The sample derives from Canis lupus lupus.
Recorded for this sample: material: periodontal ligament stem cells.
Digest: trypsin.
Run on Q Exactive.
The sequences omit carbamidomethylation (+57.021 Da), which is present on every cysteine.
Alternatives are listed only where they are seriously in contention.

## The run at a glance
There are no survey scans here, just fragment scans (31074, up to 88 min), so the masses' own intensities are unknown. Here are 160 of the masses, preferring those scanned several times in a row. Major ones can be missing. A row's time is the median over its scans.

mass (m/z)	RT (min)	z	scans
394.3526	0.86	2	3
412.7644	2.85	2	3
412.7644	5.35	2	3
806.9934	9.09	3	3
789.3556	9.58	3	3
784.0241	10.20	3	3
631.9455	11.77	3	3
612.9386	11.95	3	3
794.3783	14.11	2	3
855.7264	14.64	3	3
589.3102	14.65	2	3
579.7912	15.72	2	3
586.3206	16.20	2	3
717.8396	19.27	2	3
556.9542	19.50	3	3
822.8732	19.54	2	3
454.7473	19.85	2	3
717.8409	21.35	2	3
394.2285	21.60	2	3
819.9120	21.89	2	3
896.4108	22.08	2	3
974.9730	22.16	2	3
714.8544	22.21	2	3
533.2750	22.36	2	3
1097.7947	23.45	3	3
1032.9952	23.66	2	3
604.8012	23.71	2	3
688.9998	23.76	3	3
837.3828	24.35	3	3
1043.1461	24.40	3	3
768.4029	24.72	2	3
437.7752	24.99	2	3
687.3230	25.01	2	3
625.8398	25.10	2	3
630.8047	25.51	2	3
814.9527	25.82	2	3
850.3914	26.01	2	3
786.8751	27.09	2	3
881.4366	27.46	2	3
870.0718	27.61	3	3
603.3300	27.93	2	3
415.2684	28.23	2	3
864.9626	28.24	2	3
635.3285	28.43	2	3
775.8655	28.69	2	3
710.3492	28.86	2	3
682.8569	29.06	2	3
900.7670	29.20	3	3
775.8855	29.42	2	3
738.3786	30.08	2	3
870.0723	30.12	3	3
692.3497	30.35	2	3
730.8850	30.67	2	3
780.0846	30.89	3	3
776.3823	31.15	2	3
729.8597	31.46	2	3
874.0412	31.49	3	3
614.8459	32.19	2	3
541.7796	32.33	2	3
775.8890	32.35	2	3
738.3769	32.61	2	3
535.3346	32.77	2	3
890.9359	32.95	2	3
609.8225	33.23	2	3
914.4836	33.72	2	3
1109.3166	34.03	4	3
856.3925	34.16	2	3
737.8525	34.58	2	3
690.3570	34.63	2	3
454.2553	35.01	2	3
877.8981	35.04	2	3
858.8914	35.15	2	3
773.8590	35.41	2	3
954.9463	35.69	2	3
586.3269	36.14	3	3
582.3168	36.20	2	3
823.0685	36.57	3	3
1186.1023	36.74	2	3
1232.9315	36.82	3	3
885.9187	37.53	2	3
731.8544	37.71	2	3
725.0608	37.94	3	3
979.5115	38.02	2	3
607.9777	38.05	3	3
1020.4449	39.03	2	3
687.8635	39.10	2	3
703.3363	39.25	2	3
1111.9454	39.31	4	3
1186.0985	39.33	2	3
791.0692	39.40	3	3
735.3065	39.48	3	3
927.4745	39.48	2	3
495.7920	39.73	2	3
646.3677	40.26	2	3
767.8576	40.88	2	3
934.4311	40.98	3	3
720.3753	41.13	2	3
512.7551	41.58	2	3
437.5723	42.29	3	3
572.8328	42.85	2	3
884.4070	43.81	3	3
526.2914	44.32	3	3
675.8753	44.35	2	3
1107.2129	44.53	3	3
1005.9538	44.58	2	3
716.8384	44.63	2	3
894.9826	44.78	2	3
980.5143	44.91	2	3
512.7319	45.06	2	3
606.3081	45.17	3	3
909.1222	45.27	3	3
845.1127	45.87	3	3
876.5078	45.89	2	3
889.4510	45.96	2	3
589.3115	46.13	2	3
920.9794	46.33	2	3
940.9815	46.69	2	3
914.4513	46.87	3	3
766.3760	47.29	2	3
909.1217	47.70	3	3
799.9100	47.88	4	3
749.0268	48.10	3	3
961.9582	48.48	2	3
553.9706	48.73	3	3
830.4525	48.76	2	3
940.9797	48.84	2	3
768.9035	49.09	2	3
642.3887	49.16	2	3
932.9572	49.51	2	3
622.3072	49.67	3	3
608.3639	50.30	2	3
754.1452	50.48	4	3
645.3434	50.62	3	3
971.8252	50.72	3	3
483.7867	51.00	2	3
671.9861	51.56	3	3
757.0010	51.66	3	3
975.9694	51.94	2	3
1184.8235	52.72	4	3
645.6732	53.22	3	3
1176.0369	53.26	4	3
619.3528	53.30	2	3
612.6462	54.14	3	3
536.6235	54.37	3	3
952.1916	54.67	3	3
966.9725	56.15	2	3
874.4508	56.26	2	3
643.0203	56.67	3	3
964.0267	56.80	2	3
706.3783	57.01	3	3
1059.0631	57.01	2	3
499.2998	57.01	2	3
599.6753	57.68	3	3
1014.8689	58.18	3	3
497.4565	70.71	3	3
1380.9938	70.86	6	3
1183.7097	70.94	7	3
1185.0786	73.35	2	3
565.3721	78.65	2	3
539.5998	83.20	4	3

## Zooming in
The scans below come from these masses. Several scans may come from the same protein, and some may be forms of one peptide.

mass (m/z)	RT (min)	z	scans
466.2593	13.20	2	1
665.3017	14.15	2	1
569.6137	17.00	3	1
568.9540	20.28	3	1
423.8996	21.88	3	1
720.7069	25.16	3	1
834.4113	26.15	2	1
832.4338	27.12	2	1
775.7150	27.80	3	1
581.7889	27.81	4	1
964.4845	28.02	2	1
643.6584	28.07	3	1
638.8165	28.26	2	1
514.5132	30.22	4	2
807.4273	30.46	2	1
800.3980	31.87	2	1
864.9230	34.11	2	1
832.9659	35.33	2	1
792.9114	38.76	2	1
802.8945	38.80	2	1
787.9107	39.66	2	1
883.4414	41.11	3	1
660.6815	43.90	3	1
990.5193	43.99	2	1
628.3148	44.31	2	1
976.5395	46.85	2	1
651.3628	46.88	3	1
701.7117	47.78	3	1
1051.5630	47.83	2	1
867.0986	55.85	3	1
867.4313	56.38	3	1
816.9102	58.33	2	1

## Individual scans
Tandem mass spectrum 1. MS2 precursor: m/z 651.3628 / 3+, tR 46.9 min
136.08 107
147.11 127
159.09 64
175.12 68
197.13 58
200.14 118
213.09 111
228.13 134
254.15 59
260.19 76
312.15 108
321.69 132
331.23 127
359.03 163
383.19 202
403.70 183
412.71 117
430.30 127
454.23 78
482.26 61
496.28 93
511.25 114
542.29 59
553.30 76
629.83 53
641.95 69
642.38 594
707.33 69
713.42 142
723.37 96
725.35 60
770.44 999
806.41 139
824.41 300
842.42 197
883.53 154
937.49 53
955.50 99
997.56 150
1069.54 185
Shortlist:
1) VPGIDASTTLNLGAPDVALK: 0.99
From: AHNAK nucleoprotein (AHNAK, A0A8C0MJ24)
Peak labels: 770.44: y8 | 642.38: y6 | 824.41: b9-H2O | 383.19: internal-PGID | 842.42: b9 | 1069.54: b11 | 883.53: y9 | 997.56: y10 | 713.42: y7 | 228.13: internal-LN | 321.69: y6^2 | 147.11: y1 | 331.23: y3 | 430.30: y4 | 200.14: internal-LN-CO | 213.09: internal-PD | 312.15: internal-PDV | 955.50: b10 | 723.37: b8-H2O | 496.28: internal-PDVAL | 454.23: internal-PGIDA | 260.19: y2 | 553.30: b6 | 482.26: b5 | 254.15: b3 | 197.13: b2 | 937.49: b10-H2O

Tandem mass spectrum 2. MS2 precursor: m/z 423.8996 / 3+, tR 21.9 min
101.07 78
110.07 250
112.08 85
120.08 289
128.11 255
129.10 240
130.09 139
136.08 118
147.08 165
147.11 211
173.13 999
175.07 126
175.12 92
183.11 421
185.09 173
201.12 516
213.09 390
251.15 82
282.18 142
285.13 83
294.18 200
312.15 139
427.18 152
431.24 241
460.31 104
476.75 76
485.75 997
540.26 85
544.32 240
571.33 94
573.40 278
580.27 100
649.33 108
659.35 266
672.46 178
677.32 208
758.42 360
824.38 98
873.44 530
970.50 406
Shortlist:
1) VTVPDVDLHFK: 0.99
From: AHNAK nucleoprotein (AHNAK, A0A8C0MJ24)
Peak labels: 173.13: a2 | 485.75: y8^2 | 873.44: y7 | 201.12: b2 | 183.11: b2-H2O | 970.50: y8 | 213.09: internal-PD | 758.42: y6 | 120.08: immonium F | 659.35: y5 | 110.07: immonium H | 431.24: y3 | 544.32: y4 | 129.10: y1-H2O | 147.11: y1 | 677.32: internal-PDVDLH | 294.18: y2 | 185.09: internal-PD-CO | 427.18: internal-PDVD | 282.18: b3-H2O | 130.09: y1-NH3 | 312.15: internal-VPD | 540.26: internal-PDVDL | 285.13: internal-HF | 251.15: internal-LH | 476.75: y8-H2O^2

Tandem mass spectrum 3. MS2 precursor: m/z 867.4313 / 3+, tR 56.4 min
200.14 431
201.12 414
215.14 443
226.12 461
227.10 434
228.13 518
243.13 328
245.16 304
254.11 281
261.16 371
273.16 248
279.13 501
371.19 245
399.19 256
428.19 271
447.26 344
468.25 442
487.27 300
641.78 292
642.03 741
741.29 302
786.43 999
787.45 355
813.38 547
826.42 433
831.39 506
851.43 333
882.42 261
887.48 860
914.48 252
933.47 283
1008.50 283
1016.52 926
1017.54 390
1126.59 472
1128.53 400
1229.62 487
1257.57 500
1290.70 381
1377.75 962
Shortlist:
1) SPSLDVTMPEAELNVETPEISVGGK at M+1: 0.90
From: AHNAK nucleoprotein (AHNAK, A0A8C0MJ24)
Peak labels: 786.43: y8 | 1016.52: y10 | 887.48: y9 | 813.38: b8-H2O | 831.39: b8 | 1257.57: b12 | 1229.62: y12 | 1128.53: b11 | 261.16: y3 | 447.26: y5 | 254.11: b3-H2O

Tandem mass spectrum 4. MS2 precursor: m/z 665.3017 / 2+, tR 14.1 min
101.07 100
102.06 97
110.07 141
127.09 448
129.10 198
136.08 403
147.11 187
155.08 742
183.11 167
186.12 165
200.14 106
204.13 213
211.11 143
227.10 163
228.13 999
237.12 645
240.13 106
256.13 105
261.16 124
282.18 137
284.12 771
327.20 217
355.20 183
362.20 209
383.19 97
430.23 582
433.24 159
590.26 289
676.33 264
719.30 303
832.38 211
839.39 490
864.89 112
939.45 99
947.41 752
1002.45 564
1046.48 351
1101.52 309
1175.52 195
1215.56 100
Shortlist:
1) GPEVDIECPEGK: 0.99
From: AHNAK nucleoprotein (AHNAK, A0A8C0MJ24)
Peak labels: 284.12: b3 | 947.41: y8 | 155.08: b2 | 430.23: y4 | 127.09: a2 | 1046.48: y9 | 719.30: y6 | 590.26: y5 | 204.13: y2 | 832.38: y7 | 129.10: y1-H2O | 1175.52: y10 | 147.11: y1 | 355.20: a4 | 186.12: y2-H2O | 227.10: internal-PE | 256.13: a3 | 102.06: immonium E | 383.19: b4
Probable co-eluting peptide: INVYYNEATGGK (2+, m/z 664.82): 228.13: b2 | 261.16: y3 | 327.20: b3 | 362.20: y4 | 433.24: y5 | 676.33: y7 | 839.39: y8 | 1002.45: y9 | 1101.52: y10 | 1215.56: y11

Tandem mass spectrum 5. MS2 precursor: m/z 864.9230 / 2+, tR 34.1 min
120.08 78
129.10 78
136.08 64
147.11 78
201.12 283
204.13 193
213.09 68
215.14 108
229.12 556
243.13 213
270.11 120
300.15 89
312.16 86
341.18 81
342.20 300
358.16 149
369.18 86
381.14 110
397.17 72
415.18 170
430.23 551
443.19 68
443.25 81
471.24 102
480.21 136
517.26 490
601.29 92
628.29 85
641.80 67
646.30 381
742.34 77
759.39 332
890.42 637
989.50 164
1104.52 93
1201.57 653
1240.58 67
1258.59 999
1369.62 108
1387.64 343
Shortlist:
1) LDIEGPDVMIESPEGK: 0.99
From: AHNAK nucleoprotein (AHNAK, A0A8C0MJ24)
Peak labels: 1258.59: y12 | 1201.57: y11 | 890.42: y8 | 229.12: b2 | 430.23: y4 | 517.26: y5 | 646.30: y6 | 1387.64: y13 | 759.39: y7 | 342.20: b3 | 201.12: a2 | 243.13: internal-IE | 204.13: y2 | 415.18: internal-DIEG | 989.50: y9 | 358.16: internal-DIE | 270.11: internal-GPD | 1369.62: y13-H2O | 215.14: internal-IE-CO | 471.24: b4 | 1104.52: y10 | 601.29: y11^2 | 300.15: internal-IEG | 312.16: internal-PDV | 369.18: internal-GPDV | 628.29: y6-H2O | 443.25: a4 | 129.10: y1-H2O | 147.11: y1 | 742.34: y14-NH3^2 | 213.09: internal-PD | 1240.58: y12-H2O

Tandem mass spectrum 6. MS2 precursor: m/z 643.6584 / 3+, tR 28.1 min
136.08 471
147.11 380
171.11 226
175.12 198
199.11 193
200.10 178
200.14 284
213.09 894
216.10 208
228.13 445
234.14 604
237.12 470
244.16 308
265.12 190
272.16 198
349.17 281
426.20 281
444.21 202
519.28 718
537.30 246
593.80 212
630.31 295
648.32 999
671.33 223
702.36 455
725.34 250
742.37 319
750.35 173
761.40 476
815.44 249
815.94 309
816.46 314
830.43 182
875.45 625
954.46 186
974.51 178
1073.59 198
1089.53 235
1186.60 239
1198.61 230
Shortlist:
1) VQTNLDAPDVNIEGLDSK at M+1: 0.99
From: AHNAK nucleoprotein (AHNAK, A0A8C0MJ24)
Peak labels: 648.32: y6 | 213.09: internal-PD | 519.28: y5 | 875.45: y8 | 234.14: y2 | 761.40: y7 | 228.13: b2 | 147.11: y1 | 742.37: b7 | 630.31: y6-H2O | 200.14: a2 | 349.17: y3 | 426.20: b4-NH3 | 725.34: b7-NH3 | 1186.60: y11 | 1089.53: y10 | 171.11: internal-GL | 671.33: b6 | 593.80: y11^2 | 216.10: internal-TN | 444.21: internal-TNLD | 954.46: b9 | 974.51: y9

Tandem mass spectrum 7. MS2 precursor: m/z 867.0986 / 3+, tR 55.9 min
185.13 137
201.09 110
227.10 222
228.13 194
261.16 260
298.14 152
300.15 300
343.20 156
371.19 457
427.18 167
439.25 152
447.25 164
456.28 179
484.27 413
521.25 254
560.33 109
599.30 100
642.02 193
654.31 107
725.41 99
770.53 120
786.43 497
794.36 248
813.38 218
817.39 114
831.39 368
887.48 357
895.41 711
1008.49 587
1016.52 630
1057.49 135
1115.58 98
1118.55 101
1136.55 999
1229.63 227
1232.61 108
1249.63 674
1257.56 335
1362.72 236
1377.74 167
Shortlist:
1) SPSLDVTMPEAELNVETPEISVGGK: 0.99
From: AHNAK nucleoprotein (AHNAK, A0A8C0MJ24)
Peak labels: 1016.52: y10 | 786.43: y8 | 831.39: b8 | 887.48: y9 | 1257.56: b12 | 261.16: y3 | 1229.63: y12 | 813.38: b8-H2O | 427.18: internal-PEAE | 447.25: y5 | 343.20: y4-NH3 | 298.14: internal-PEA | 1057.49: b10 | 560.33: y6 | 654.31: internal-PEAELN | 599.30: b6 | 1115.58: y11

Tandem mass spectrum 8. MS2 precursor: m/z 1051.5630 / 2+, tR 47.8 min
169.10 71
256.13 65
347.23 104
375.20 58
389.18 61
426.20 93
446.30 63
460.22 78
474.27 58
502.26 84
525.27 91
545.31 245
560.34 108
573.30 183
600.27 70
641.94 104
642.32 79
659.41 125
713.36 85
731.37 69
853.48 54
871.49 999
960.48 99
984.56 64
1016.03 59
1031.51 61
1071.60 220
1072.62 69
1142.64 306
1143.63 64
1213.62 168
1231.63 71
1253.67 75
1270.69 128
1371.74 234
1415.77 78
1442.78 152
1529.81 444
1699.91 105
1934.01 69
Shortlist:
1) APSFGISATQASIPDVNVSLK: 0.99
From: AHNAK nucleoprotein (AHNAK, A0A8C0MJ24)
Peak labels: 871.49: y8 | 1529.81: y15 | 1142.64: y11 | 545.31: a6 | 1371.74: y13 | 1071.60: y10 | 573.30: b6 | 1213.62: b13-H2O | 1442.78: y14 | 1270.69: y12 | 659.41: y6 | 560.34: y5 | 1699.91: y17 | 347.23: y3 | 960.48: b10 | 426.20: internal-PDVN | 525.27: internal-PDVNV | 713.36: b8-H2O | 502.26: internal-PSFGI | 642.32: b7-H2O | 460.22: b5 | 1253.67: y12-NH3 | 169.10: b2 | 1231.63: b13 | 731.37: b8 | 1934.01: y19 | 256.13: b3 | 984.56: y9 | 446.30: y4 | 1031.51: b11 | 389.18: internal-PSFG | 1016.03: y20^2

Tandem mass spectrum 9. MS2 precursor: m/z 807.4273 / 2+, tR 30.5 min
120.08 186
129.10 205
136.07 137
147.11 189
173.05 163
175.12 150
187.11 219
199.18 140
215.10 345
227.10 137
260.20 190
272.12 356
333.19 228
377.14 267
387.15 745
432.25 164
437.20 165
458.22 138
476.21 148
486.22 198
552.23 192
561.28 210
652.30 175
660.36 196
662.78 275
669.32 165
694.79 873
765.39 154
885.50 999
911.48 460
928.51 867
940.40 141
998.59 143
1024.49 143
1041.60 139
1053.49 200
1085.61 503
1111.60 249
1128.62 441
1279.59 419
Shortlist:
1) GDVDVSLPK(carb)VEGDLK: 0.90
From: AHNAK nucleoprotein (AHNAK, A0A8C0MJ24)
Peak labels: 928.51: y8 | 387.15: b4 | 911.48: y8-NH3 | 1128.62: y10 | 272.12: b3 | 215.10: internal-DV | 1111.60: y10-NH3 | 187.11: internal-VS | 561.28: y5 | 129.10: y1-H2O | 486.22: b5 | 660.36: y6 | 260.20: y2 | 147.11: y1 | 669.32: b13-NH3^2 | 432.25: y4 | 173.05: b2 | 1041.60: y9 | 458.22: a5

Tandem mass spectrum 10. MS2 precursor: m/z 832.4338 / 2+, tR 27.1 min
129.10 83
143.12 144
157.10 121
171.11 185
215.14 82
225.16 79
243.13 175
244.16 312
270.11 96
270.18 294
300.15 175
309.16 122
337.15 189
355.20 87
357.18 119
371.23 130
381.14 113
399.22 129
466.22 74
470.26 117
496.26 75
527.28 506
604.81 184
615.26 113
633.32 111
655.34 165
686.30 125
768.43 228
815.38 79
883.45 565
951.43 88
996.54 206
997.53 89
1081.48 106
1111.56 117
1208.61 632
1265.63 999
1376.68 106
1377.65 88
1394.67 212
Shortlist:
1) VGLEGPDIDLQGPEPK: 0.99
From: AHNAK nucleoprotein (AHNAK, A0A8C0MJ24)
Peak labels: 1265.63: y12 | 1208.61: y11 | 883.45: y8 | 527.28: y5 | 244.16: y2 | 270.18: b3 | 768.43: y7 | 1394.67: y13 | 996.54: y9 | 171.11: internal-GL | 604.81: y11^2 | 243.13: internal-LE | 300.15: internal-GLE | 655.34: y6 | 143.12: internal-GL-CO | 371.23: a4 | 399.22: b4 | 157.10: b2 | 357.18: internal-DLQ | 470.26: y4 | 1111.56: y10 | 633.32: y12^2 | 1376.68: y13-H2O | 270.11: internal-GPD | 1377.65: y13-NH3 | 355.20: y3-H2O | 129.10: a2 | 215.14: internal-LE-CO

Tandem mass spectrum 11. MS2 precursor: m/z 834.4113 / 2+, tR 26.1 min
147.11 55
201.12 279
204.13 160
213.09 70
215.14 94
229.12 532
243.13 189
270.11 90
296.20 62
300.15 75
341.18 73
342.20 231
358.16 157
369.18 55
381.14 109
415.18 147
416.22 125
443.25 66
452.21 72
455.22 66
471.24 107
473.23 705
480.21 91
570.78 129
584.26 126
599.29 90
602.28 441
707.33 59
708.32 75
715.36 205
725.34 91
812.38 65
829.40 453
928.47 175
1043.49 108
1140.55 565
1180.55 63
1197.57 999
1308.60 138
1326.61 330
Shortlist:
1) LDIEGPDVNIEGPDGK: 0.99
From: AHNAK nucleoprotein (AHNAK, A0A8C0MJ24)
Peak labels: 1197.57: y12 | 473.23: y5 | 1140.55: y11 | 229.12: b2 | 829.40: y8 | 602.28: y6 | 1326.61: y13 | 201.12: a2 | 342.20: b3 | 715.36: y7 | 243.13: internal-IE | 928.47: y9 | 204.13: y2 | 358.16: internal-DIE | 415.18: internal-DIEG | 1308.60: y13-H2O | 570.78: y11^2 | 584.26: y6-H2O | 416.22: y4 | 1043.49: y10 | 471.24: b4 | 215.14: internal-IE-CO | 270.11: internal-GPD | 599.29: y12^2 | 300.15: internal-IEG | 213.09: internal-PD | 443.25: a4 | 455.22: y5-H2O | 812.38: y8-NH3 | 1180.55: y12-NH3 | 147.11: y1 | 369.18: internal-GPDV

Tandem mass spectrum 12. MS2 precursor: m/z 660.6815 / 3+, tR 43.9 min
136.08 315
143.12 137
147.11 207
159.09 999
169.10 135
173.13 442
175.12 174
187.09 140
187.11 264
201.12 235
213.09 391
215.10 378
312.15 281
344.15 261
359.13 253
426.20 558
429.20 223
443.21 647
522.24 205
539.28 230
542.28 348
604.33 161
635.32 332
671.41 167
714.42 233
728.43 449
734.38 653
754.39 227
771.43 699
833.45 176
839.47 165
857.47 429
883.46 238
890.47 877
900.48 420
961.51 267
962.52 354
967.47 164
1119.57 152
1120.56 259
Shortlist:
1) VDIDVPDVNIEGPDAK(carb)LK: 0.40
From: AHNAK nucleoprotein (AHNAK, A0A8C0MJ24), if the peptide is right
Peak labels: 771.43: y7 | 443.21: b4 | 426.20: internal-PDVN | 900.48: y8 | 215.10: b2 | 542.28: b5 | 312.15: internal-DVP | 187.11: a2 | 344.15: internal-DID | 883.46: y16^2 | 714.42: y6 | 539.28: internal-PDVNI | 147.11: y1 | 967.47: b9

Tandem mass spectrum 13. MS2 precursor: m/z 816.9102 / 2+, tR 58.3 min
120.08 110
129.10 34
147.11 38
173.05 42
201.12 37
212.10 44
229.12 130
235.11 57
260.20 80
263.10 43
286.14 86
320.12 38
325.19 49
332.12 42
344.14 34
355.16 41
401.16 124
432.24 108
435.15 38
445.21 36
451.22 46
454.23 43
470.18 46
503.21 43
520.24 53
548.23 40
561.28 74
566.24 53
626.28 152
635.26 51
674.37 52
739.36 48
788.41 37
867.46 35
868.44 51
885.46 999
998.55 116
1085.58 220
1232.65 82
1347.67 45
Shortlist:
1) GDLDFSIPNLEGDLK: 0.99
From: AHNAK nucleoprotein (AHNAK, A0A8C0MJ24)
Peak labels: 885.46: y8 | 1085.58: y10 | 626.28: internal-PNLEGD | 229.12: internal-DL | 401.16: b4 | 998.55: y9 | 120.08: immonium F | 432.24: y4 | 286.14: b3 | 1232.65: y11 | 260.20: y2 | 561.28: y5 | 235.11: internal-FS | 520.24: a5 | 674.37: y6 | 635.26: b6 | 868.44: y8-NH3 | 325.19: internal-IPN | 1347.67: y12 | 212.10: internal-PN | 263.10: internal-DF | 454.23: internal-PNLE | 173.05: b2 | 548.23: b5 | 147.11: y1 | 201.12: internal-SI | 788.41: y7 | 867.46: y8-H2O | 129.10: y1-H2O | 344.14: internal-DLD

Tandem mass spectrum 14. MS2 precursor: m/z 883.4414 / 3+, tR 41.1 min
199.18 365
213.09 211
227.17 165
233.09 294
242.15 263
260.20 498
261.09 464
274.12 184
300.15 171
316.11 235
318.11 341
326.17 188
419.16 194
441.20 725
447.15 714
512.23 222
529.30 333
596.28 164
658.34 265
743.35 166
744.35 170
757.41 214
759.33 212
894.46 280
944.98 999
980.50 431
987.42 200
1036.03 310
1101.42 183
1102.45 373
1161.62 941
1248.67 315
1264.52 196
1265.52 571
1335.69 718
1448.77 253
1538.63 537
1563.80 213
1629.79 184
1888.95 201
Shortlist:
1) MEGEIQAPDLDISSPGIHVEGPDIK at M+1: 0.99
From: AHNAK nucleoprotein (AHNAK, A0A8C0MJ24)
Peak labels: 944.98: y18^2 | 1161.62: y11 | 441.20: internal-PDLD | 1335.69: y13 | 447.15: b4 | 260.20: y2 | 261.09: b2 | 980.50: y19^2 | 318.11: b3 | 529.30: y5 | 1036.03: y20-NH3^2 | 233.09: a2 | 894.46: y8 | 658.34: y6 | 242.15: internal-IQ | 1448.77: y14 | 316.11: internal-EGE | 757.41: y7 | 1563.80: y15 | 759.33: b7 | 213.09: internal-PD | 1888.95: y18 | 419.16: a4 | 326.17: internal-PDL | 300.15: internal-GEI

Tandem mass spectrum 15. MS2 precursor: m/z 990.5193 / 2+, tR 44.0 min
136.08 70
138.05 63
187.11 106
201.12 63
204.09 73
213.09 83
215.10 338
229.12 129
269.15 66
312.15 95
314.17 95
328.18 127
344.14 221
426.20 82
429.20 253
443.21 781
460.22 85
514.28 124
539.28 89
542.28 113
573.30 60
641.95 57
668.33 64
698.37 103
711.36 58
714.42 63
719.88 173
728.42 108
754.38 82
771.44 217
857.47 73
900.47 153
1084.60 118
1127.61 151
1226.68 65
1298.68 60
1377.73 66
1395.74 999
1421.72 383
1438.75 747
Shortlist:
1) VDIDVPDVNIEGPDAK(carb)LK: 0.75
2) VDIDVPDVNIEGPDAKLK(carb): 0.15
These differ only in where the modification sits.
From: AHNAK nucleoprotein (AHNAK, A0A8C0MJ24)
Peak labels under the best match: 443.21: b4 | 1438.75: y13 | 1421.72: y13-NH3 | 215.10: b2 | 344.14: internal-DID | 771.44: y7 | 719.88: y13^2 | 900.47: y8 | 1127.61: y10 | 229.12: internal-DI | 328.18: b3 | 514.28: a5 | 542.28: b5 | 187.11: a2 | 312.15: internal-DVP | 539.28: internal-PDVNI | 213.09: internal-PD | 426.20: internal-PDVN | 1226.68: y11 | 668.33: internal-PDVNIE | 201.12: internal-DI-CO | 714.42: y6 | 711.36: y13-NH3^2

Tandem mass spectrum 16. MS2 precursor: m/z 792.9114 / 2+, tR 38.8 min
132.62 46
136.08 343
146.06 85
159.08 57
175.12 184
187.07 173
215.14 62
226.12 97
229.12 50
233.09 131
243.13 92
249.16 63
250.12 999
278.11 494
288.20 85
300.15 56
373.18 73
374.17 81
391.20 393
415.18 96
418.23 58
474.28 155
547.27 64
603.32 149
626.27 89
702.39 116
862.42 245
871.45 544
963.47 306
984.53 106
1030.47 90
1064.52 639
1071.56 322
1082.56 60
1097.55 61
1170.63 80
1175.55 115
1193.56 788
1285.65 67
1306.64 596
Shortlist:
1) GELDVSLPNIEGDVK: 0.99
From: AHNAK nucleoprotein (AHNAK, A0A8C0MJ24)
Peak labels: 871.45: y8 | 1071.56: y10 | 187.07: b2 | 984.53: y9 | 415.18: b4 | 1170.63: y11 | 1285.65: y12 | 547.27: y5 | 418.23: y4 | 159.08: a2 | 300.15: b3

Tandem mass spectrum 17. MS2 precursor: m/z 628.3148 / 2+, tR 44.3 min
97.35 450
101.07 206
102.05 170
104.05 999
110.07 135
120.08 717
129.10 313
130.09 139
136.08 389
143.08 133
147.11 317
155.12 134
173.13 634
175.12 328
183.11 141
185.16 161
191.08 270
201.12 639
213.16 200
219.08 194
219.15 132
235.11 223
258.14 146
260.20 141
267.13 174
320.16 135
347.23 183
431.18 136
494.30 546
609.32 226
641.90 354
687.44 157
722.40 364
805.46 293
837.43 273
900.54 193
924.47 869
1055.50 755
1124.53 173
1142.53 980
Shortlist:
1) ISMSDLDFSLK: 0.99
From: AHNAK nucleoprotein (AHNAK, A0A8C0MJ24)
Peak labels: 104.05: immonium M | 1142.53: y10 | 924.47: y8 | 1055.50: y9 | 120.08: immonium F | 201.12: b2 | 173.13: a2 | 494.30: y4 | 722.40: y6 | 147.11: y1 | 129.10: y1-H2O | 837.43: y7 | 191.08: internal-SM-CO | 609.32: y5 | 235.11: internal-FS | 219.08: internal-SM | 347.23: y3 | 1124.53: y10-H2O | 260.20: y2 | 183.11: b2-H2O | 130.09: y1-NH3 | 431.18: internal-SDLD

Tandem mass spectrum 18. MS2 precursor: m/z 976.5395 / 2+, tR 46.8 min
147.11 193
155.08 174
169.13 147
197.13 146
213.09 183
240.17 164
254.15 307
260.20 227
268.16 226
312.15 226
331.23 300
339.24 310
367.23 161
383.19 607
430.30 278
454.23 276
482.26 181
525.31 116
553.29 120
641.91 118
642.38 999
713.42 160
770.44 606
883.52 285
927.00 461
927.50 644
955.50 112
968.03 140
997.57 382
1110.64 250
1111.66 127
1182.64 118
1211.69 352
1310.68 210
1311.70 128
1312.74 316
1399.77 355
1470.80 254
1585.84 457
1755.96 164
The same neutral mass as scan 1, at another charge and at about the same time. Shared peaks include scan 1's y2, y3, y4, y6, y7, y8, y9 and y10.
Shortlist:
1) VPGIDASTTLNLGAPDVALK: 0.99
From: AHNAK nucleoprotein (AHNAK, A0A8C0MJ24)
Peak labels: 642.38: y6 | 927.50: y19^2 iso1 | 383.19: internal-PGID | 770.44: y8 | 927.00: y19^2 | 1585.84: y16 | 997.57: y10 | 1399.77: y14 | 1211.69: y12 | 1312.74: y13 | 339.24: a4 | 254.15: b3 | 331.23: y3 | 883.52: y9 | 430.30: y4 | 454.23: internal-PGIDA | 1470.80: y15 | 1110.64: y11 | 260.20: y2 | 268.16: internal-PGI | 312.15: internal-PDV | 1310.68: b14 | 147.11: y1 | 213.09: internal-PD | 482.26: b5 | 155.08: internal-PG | 1755.96: y18 | 367.23: b4 | 713.42: y7 | 169.13: a2 | 197.13: b2 | 968.03: parent-NH3^2 | 553.29: b6 | 1182.64: b12 | 955.50: b10

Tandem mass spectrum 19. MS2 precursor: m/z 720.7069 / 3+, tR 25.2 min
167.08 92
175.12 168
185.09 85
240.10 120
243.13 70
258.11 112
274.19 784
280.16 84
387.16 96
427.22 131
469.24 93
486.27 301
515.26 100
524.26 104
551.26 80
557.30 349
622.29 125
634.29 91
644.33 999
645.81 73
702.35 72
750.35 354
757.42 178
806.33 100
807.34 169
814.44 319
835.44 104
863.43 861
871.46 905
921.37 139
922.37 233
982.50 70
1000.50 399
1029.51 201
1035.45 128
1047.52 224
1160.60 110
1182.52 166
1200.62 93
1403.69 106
Shortlist:
1) GGAEVHAQLPSLEGGLSAPDVR: 0.99
From: AHNAK nucleoprotein (AHNAK, A0A8C0MJ24)
Peak labels: 644.33: y6 | 871.46: y9 | 863.43: b9 | 274.19: y2 | 1000.50: y10 | 750.35: b8 | 557.30: y5 | 814.44: y8 | 486.27: y4 | 1047.52: b11 | 1029.51: b11-H2O | 757.42: y7 | 175.12: y1 | 427.22: internal-PSLE | 622.29: b7 | 240.10: internal-GAE-H2O | 258.11: internal-GAE | 1160.60: b12 | 1403.69: b15 | 524.26: b11^2 | 835.44: a9 | 515.26: b11-H2O^2 | 469.24: y4-NH3 | 1200.62: y12 | 167.08: internal-PS-H2O | 185.09: internal-PS | 551.26: b6 | 702.35: b15^2 | 243.13: internal-LE | 982.50: y10-H2O

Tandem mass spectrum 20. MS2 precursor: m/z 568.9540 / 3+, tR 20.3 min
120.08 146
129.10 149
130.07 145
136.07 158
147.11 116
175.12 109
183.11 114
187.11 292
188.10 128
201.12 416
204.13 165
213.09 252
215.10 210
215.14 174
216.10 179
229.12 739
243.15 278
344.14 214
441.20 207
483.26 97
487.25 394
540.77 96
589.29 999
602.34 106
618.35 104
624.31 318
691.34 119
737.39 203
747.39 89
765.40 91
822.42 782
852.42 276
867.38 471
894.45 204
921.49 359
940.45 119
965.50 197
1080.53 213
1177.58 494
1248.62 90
Shortlist:
1) IDVEAPDIDIHGPEGK: 0.99
From: AHNAK nucleoprotein (AHNAK, A0A8C0MJ24)
Peak labels: 589.29: y11^2 | 229.12: b2 | 1177.58: y11 | 201.12: a2 | 487.25: y5 | 624.31: y6 | 187.11: y2-NH3 | 852.42: y8 | 213.09: internal-PD | 344.14: internal-DVE | 1080.53: y10 | 215.10: internal-DV | 441.20: internal-PDID | 737.39: y7 | 965.50: y9 | 204.13: y2 | 129.10: y1-H2O | 691.34: internal-PDIDIH | 147.11: y1 | 483.26: y9^2 | 540.77: y10^2 | 1248.62: y12

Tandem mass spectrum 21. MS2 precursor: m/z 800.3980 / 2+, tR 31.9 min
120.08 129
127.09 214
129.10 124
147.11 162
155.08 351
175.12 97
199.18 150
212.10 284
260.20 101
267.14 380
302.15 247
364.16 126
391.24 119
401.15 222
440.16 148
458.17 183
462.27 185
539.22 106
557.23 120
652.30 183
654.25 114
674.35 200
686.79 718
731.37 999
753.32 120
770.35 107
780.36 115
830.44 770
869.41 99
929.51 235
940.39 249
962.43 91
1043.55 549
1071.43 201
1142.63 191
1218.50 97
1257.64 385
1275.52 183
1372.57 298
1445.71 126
Shortlist:
1) GPGMDVNVVGPDAMLK: 0.99
From: AHNAK nucleoprotein (AHNAK, A0A8C0MJ24)
Peak labels: 731.37: y7 | 830.44: y8 | 1043.55: y10 | 1257.64: y12 | 155.08: b2 | 212.10: b3 | 929.51: y9 | 401.15: internal-PGMD | 127.09: a2 | 674.35: y6 | 1142.63: y11 | 462.27: y4 | 458.17: b5 | 147.11: y1 | 440.16: b5-H2O | 1445.71: y14 | 129.10: y1-H2O | 753.32: b8-NH3 | 557.23: b6 | 391.24: y3 | 654.25: b7-NH3 | 770.35: b8 | 539.22: b6-H2O | 260.20: y2 | 869.41: b9
Probable co-eluting peptide: IIPGFMCQGGDFTR (2+, m/z 799.88): 175.12: y1 | 652.30: y6 | 780.36: y7 | 940.39: y8 | 1071.43: y9 | 1218.50: y10 | 1275.52: y11 | 1372.57: y12

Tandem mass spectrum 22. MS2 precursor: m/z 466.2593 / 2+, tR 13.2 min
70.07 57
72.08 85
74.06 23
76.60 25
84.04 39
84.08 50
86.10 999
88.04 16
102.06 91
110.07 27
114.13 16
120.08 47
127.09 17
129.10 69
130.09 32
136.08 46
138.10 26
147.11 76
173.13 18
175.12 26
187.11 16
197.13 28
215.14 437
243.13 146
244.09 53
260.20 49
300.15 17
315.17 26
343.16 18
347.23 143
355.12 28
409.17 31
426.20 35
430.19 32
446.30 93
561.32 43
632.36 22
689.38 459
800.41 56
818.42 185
Shortlist:
1) LEGADVSLK: 0.99
From: AHNAK nucleoprotein (AHNAK, A0A8C0MJ24)
Peak labels: 86.10: immonium L/I | 689.38: y7 | 215.14: a2 | 818.42: y8 | 243.13: b2 | 347.23: y3 | 446.30: y4 | 102.06: immonium E | 72.08: immonium V | 147.11: y1 | 129.10: y1-H2O | 800.41: y8-H2O | 244.09: internal-GAD | 84.08: immonium K-NH3 | 260.20: y2 | 561.32: y5 | 84.04: immonium E-H2O | 130.09: y1-NH3 | 632.36: y6 | 343.16: internal-GADV | 300.15: b3 | 187.11: internal-VS | 88.04: immonium D

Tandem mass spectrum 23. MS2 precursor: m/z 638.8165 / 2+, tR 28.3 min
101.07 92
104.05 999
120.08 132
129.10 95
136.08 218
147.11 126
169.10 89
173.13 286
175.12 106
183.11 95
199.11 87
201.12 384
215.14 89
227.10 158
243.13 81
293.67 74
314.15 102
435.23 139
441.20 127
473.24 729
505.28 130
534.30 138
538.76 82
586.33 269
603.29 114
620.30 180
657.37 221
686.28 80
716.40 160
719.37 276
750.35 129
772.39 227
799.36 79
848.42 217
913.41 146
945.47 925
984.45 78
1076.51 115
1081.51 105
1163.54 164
Shortlist:
1) ISMPEVDMNLK: 0.99
From: AHNAK nucleoprotein (AHNAK, A0A8C0MJ24)
Peak labels: 104.05: immonium M | 945.47: y8 | 473.24: y8^2 | 201.12: b2 | 173.13: a2 | 719.37: y6 | 848.42: y7 | 620.30: y5 | 1163.54: y10 | 227.10: internal-PE | 505.28: y4 | 441.20: internal-PEVD | 147.11: y1 | 1076.51: y9 | 314.15: b3-H2O | 129.10: y1-H2O | 183.11: b2-H2O | 199.11: internal-PE-CO | 538.76: y9^2 | 686.28: internal-PEVDMN

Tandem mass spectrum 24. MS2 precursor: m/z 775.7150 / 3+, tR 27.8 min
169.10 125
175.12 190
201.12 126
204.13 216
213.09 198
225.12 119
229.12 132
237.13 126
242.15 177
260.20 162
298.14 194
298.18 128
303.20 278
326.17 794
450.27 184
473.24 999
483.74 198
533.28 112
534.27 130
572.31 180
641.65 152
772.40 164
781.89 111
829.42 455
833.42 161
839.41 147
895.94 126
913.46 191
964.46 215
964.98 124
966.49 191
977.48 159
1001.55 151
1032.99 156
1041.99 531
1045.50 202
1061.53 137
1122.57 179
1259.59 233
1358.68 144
Shortlist:
1) APEVHLDAPDVDVHGPDWNLK at M+1: 0.99
From: AHNAK nucleoprotein (AHNAK, A0A8C0MJ24)
Peak labels: 326.17: internal-PEV | 829.42: y7 | 1259.59: b12 | 964.46: y17^2 | 1045.50: b10 | 483.74: y8^2 | 298.14: b3 | 966.49: y8 | 772.40: y6 | 260.20: y2 | 833.42: b8 | 1032.99: b19^2 | 1358.68: b13 | 534.27: b5 | 895.94: y16^2 | 169.10: b2 | 533.28: y9^2 | 781.89: y14^2

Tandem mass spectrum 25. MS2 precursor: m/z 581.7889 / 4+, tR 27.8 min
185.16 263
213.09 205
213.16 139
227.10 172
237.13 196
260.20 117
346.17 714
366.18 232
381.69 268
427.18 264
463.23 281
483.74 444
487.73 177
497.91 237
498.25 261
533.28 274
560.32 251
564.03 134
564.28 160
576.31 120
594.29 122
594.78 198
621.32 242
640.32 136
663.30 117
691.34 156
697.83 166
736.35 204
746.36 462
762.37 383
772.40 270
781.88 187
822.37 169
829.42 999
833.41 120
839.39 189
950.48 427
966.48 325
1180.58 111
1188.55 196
Shortlist:
1) APEVHLDAPDVDVHGPDWNLK: 0.99
From: AHNAK nucleoprotein (AHNAK, A0A8C0MJ24)
Peak labels: 829.42: y7 | 746.36: y13^2 | 483.74: y8^2 | 762.37: b7 | 966.48: y8 | 463.23: internal-PEVH | 533.28: y9^2 | 772.40: y6 | 381.69: b7^2 | 427.18: internal-PDVD | 498.25: y13^3 iso1 | 560.32: y4 | 497.91: y13^3 | 366.18: internal-EVH | 213.09: internal-PD | 237.13: internal-VH | 839.39: y15^2 | 781.88: y14^2 | 227.10: internal-PE | 697.83: y12^2 | 564.28: y20^4 iso1 | 691.34: internal-PEVHLD | 640.32: y11^2 | 564.03: y20^4 | 576.31: internal-PEVHL | 833.41: b8 | 260.20: y2 | 1180.58: y10

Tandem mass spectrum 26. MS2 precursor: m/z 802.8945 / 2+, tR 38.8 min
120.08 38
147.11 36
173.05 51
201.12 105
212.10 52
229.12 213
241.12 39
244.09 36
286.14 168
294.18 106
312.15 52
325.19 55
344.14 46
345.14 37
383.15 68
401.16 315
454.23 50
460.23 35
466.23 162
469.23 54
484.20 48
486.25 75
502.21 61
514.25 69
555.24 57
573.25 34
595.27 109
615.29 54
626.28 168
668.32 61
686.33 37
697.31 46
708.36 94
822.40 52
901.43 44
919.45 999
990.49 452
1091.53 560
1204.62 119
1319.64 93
Shortlist:
1) GDLDLTAPNLEGDFK: 0.99
From: AHNAK nucleoprotein (AHNAK, A0A8C0MJ24)
Peak labels: 919.45: y8 | 1091.53: y10 | 990.49: y9 | 401.16: b4 | 229.12: internal-DL | 626.28: internal-PNLEGD | 286.14: b3 | 466.23: y4 | 1204.62: y11 | 595.27: y5 | 294.18: y2 | 201.12: internal-DL-CO | 708.36: y6 | 1319.64: y12 | 486.25: a5 | 514.25: b5 | 383.15: b4-H2O | 668.32: b7-H2O | 325.19: internal-PNL | 615.29: b6 | 212.10: internal-PN | 822.40: y7 | 173.05: b2 | 344.14: internal-DLD | 901.43: y8-H2O | 120.08: immonium F | 686.33: b7 | 147.11: y1 | 460.23: y8^2

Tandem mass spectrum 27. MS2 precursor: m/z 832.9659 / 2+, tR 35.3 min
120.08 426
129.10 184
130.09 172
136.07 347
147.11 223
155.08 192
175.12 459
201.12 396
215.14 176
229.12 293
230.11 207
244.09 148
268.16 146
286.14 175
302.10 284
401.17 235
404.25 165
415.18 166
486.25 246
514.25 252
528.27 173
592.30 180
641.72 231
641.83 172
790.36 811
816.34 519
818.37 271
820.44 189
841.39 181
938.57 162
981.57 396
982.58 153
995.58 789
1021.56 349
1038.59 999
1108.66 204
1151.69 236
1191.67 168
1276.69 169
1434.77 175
Shortlist:
1) VEGDLIGPAIDIK(carb)GPK: 0.35
From: AHNAK nucleoprotein (AHNAK, A0A8C0MJ24), if the peptide is right
Peak labels: 1038.59: y10 | 201.12: a2 | 981.57: y9 | 1021.56: y10-NH3 | 229.12: b2 | 302.10: internal-EGD | 514.25: b5 | 486.25: a5 | 401.17: b4 | 147.11: y1 | 129.10: y1-H2O | 286.14: b3 | 130.09: y1-NH3 | 415.18: internal-EGDL | 268.16: internal-IGP

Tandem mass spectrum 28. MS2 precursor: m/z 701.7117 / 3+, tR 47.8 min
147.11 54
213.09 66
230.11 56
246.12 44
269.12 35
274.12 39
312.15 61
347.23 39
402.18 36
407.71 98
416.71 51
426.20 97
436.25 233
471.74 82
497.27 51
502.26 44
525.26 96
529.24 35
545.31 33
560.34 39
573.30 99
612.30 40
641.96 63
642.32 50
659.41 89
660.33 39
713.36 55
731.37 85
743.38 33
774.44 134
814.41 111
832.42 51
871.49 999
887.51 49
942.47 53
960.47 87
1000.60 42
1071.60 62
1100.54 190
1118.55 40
Shortlist:
1) APSFGISATQASIPDVNVSLK at M+1: 0.98
From: AHNAK nucleoprotein (AHNAK, A0A8C0MJ24)
Peak labels: 871.49: y8 | 436.25: y8^2 | 1100.54: b12-H2O | 774.44: y7 | 814.41: b9-H2O | 573.30: b6 | 426.20: internal-PDVN | 659.41: y6 | 960.47: b10 | 731.37: b8 | 213.09: internal-PD | 1071.60: y10 | 312.15: internal-PDV | 230.11: internal-TQ | 713.36: b8-H2O | 147.11: y1 | 942.47: b10-H2O | 832.42: b9 | 642.32: b7-H2O | 1118.55: b12 | 612.30: internal-PDVNVS | 560.34: y5 | 660.33: b7 | 347.23: y3 | 545.31: a6

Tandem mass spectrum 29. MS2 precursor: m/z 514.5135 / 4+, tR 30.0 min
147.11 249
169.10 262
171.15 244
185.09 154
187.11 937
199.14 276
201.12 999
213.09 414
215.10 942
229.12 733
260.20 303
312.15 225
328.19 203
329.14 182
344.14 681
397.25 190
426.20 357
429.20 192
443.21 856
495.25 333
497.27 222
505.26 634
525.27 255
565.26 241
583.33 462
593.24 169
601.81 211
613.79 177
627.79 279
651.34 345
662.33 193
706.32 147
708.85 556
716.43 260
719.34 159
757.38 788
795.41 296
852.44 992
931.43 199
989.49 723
Shortlist:
1) VDIDVPDVNVHGPDWHLK: 0.99
From: AHNAK nucleoprotein (AHNAK, A0A8C0MJ24)
Peak labels: 201.12: internal-DI-CO | 852.44: y7 | 215.10: b2 | 187.11: a2 | 443.21: b4 | 757.38: y13^2 | 229.12: internal-DI | 989.49: y8 | 344.14: internal-DID | 505.26: y13^3 | 708.85: y12^2 | 583.33: y4 | 213.09: internal-PD | 426.20: internal-PDVN | 651.34: y11^2 | 495.25: y8^2 | 260.20: y2 | 795.41: y6 | 525.27: internal-PDVNV | 147.11: y1 | 312.15: internal-DVP | 601.81: y10^2 | 328.19: b3 | 662.33: internal-PDVNVH | 397.25: y3 | 329.14: internal-DVN | 185.09: internal-PD-CO

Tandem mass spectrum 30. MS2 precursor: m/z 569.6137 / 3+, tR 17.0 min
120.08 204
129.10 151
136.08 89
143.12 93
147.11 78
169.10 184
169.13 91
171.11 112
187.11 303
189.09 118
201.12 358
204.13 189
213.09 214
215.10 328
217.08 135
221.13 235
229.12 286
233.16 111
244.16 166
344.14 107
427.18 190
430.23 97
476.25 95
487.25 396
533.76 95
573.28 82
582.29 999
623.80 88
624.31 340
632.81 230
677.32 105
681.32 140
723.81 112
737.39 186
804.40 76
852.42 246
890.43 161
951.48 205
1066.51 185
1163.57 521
Shortlist:
1) VDIDTPDVDIHGPEGK: 0.99
From: AHNAK nucleoprotein (AHNAK, A0A8C0MJ24)
Peak labels: 582.29: y11^2 | 1163.57: y11 | 487.25: y5 | 201.12: internal-DI-CO | 624.31: y6 | 215.10: b2 | 187.11: a2 | 229.12: internal-DI | 852.42: y8 | 632.81: y12^2 | 213.09: internal-PD | 951.48: y9 | 427.18: internal-PDVD | 204.13: y2 | 737.39: y7 | 1066.51: y10 | 129.10: y1-H2O | 681.32: y13-H2O^2 | 217.08: internal-DT | 189.09: internal-DT-CO | 344.14: internal-DID | 677.32: internal-PDVDIH | 430.23: y4 | 476.25: y9^2 | 533.76: y10^2 | 623.80: y12-H2O^2 | 573.28: y11-H2O^2 | 147.11: y1

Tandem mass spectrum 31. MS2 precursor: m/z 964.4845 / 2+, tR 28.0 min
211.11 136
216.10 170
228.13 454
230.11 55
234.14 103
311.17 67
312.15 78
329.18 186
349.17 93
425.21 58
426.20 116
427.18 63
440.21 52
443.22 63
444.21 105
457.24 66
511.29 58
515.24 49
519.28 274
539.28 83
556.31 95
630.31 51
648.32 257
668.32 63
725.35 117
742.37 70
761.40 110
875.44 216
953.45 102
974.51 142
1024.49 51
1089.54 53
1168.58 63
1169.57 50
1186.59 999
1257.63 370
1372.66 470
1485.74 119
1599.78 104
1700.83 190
Shortlist:
1) VQTNLDAPDVNIEGLDSK: 0.99
From: AHNAK nucleoprotein (AHNAK, A0A8C0MJ24)
Peak labels: 1186.59: y11 | 1372.66: y13 | 228.13: b2 | 1257.63: y12 | 519.28: y5 | 648.32: y6 | 875.44: y8 | 1700.83: y16 | 329.18: b3 | 216.10: internal-TN | 974.51: y9 | 211.11: b2-NH3 | 1485.74: y14 | 725.35: b7-NH3 | 426.20: b4-NH3 | 761.40: y7 | 444.21: internal-TNLD | 1599.78: y15 | 234.14: y2 | 556.31: b5 | 349.17: y3 | 539.28: b5-NH3 | 312.15: b3-NH3 | 742.37: b7 | 311.17: b3-H2O | 457.24: internal-QTNL | 1168.58: y11-H2O | 443.22: b4 | 668.32: internal-PDVNIE | 425.21: b4-H2O | 230.11: internal-QT | 1089.54: y10 | 630.31: y6-H2O | 1169.57: y11-NH3

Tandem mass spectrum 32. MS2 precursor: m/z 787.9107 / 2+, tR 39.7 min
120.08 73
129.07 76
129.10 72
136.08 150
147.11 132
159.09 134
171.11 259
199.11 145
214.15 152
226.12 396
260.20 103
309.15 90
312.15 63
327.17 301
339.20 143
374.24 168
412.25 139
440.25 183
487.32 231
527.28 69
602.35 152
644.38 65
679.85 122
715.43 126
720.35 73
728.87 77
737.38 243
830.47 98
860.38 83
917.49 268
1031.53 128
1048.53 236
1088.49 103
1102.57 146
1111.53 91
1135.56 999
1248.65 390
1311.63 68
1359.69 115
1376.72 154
Shortlist:
1) TPQISMSDIDLNLK: 0.99
From: AHNAK nucleoprotein (AHNAK, A0A8C0MJ24)
Peak labels: 1135.56: y10 | 226.12: internal-PQ | 1248.65: y11 | 327.17: b3 | 917.49: y8 | 171.11: a2 | 737.38: y13^2 | 1048.53: y9 | 487.32: y4 | 440.25: b4 | 374.24: y3 | 1376.72: y12 | 602.35: y5 | 199.11: b2 | 339.20: internal-PQI | 412.25: a4 | 147.11: y1 | 715.43: y6 | 679.85: y12-H2O^2 | 1359.69: y12-NH3 | 1088.49: b10 | 260.20: y2 | 830.47: y7 | 309.15: b3-H2O | 860.38: b8 | 728.87: y13-NH3^2 | 129.10: y1-H2O | 527.28: b5

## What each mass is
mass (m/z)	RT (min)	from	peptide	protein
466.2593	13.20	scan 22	LEGADVSLK	AHNAK
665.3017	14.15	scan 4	GPEVDIECPEGK	AHNAK
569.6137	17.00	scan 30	VDIDTPDVDIHGPEGK	AHNAK
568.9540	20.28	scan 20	IDVEAPDIDIHGPEGK	AHNAK
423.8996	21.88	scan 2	VTVPDVDLHFK	AHNAK
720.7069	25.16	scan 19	GGAEVHAQLPSLEGGLSAPDVR	AHNAK
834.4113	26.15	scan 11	LDIEGPDVNIEGPDGK	AHNAK
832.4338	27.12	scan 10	VGLEGPDIDLQGPEPK	AHNAK
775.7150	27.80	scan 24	APEVHLDAPDVDVHGPDWNLK at M+1	AHNAK
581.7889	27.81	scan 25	APEVHLDAPDVDVHGPDWNLK	AHNAK
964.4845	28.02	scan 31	VQTNLDAPDVNIEGLDSK	AHNAK
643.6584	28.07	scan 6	VQTNLDAPDVNIEGLDSK at M+1	AHNAK
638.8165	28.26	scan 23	ISMPEVDMNLK	AHNAK
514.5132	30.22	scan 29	VDIDVPDVNVHGPDWHLK	AHNAK
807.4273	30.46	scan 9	GDVDVSLPK(carb)VEGDLK	AHNAK
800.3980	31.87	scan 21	GPGMDVNVVGPDAMLK	AHNAK
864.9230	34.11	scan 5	LDIEGPDVMIESPEGK	AHNAK
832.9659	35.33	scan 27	VEGDLIGPAIDIK(carb)GPK (only a guess)	AHNAK, if the peptide is right
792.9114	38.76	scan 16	GELDVSLPNIEGDVK	AHNAK
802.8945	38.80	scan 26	GDLDLTAPNLEGDFK	AHNAK
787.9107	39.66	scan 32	TPQISMSDIDLNLK	AHNAK
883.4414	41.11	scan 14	MEGEIQAPDLDISSPGIHVEGPDIK at M+1	AHNAK
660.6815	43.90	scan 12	VDIDVPDVNIEGPDAK(carb)LK (only a guess)	AHNAK, if the peptide is right
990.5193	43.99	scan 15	VDIDVPDVNIEGPDAK(carb)LK (site uncertain)	AHNAK
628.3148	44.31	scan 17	ISMSDLDFSLK	AHNAK
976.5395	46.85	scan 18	VPGIDASTTLNLGAPDVALK	AHNAK
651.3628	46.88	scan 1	VPGIDASTTLNLGAPDVALK	AHNAK
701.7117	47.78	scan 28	APSFGISATQASIPDVNVSLK at M+1	AHNAK
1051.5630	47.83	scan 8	APSFGISATQASIPDVNVSLK	AHNAK
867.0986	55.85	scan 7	SPSLDVTMPEAELNVETPEISVGGK	AHNAK
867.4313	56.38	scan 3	SPSLDVTMPEAELNVETPEISVGGK at M+1	AHNAK
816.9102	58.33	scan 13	GDLDFSIPNLEGDLK	AHNAK

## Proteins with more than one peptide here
- Scans 1, 2, 3, 4, 5, 6, 7, 8, 9, 10, 11, 13, 14, 15, 16, 17, 18, 19, 20, 21, 22, 23, 24, 25, 26, 28, 29, 30, 31 and 32: 25 peptides of AHNAK nucleoprotein (AHNAK, A0A8C0MJ24). These scans cover residues 3180-3195, 3308-3325, 3357-3371, 3382-3397, 3553-3567, 3575-3595, 3681-3695, 3962-3977, 4164-4181, 4346-4361, 4379-4389, 4507-4517, 4612-4623, 4638-4651, 4657-4671, 5159-5169, 5238-5262, 5302-5317, 5358-5382, 5409-5426, 5429-5449, 5460-5475, 5497-5527 and 5593-5612 of its 6134 residues. Scans 12 and 27 may belong here too.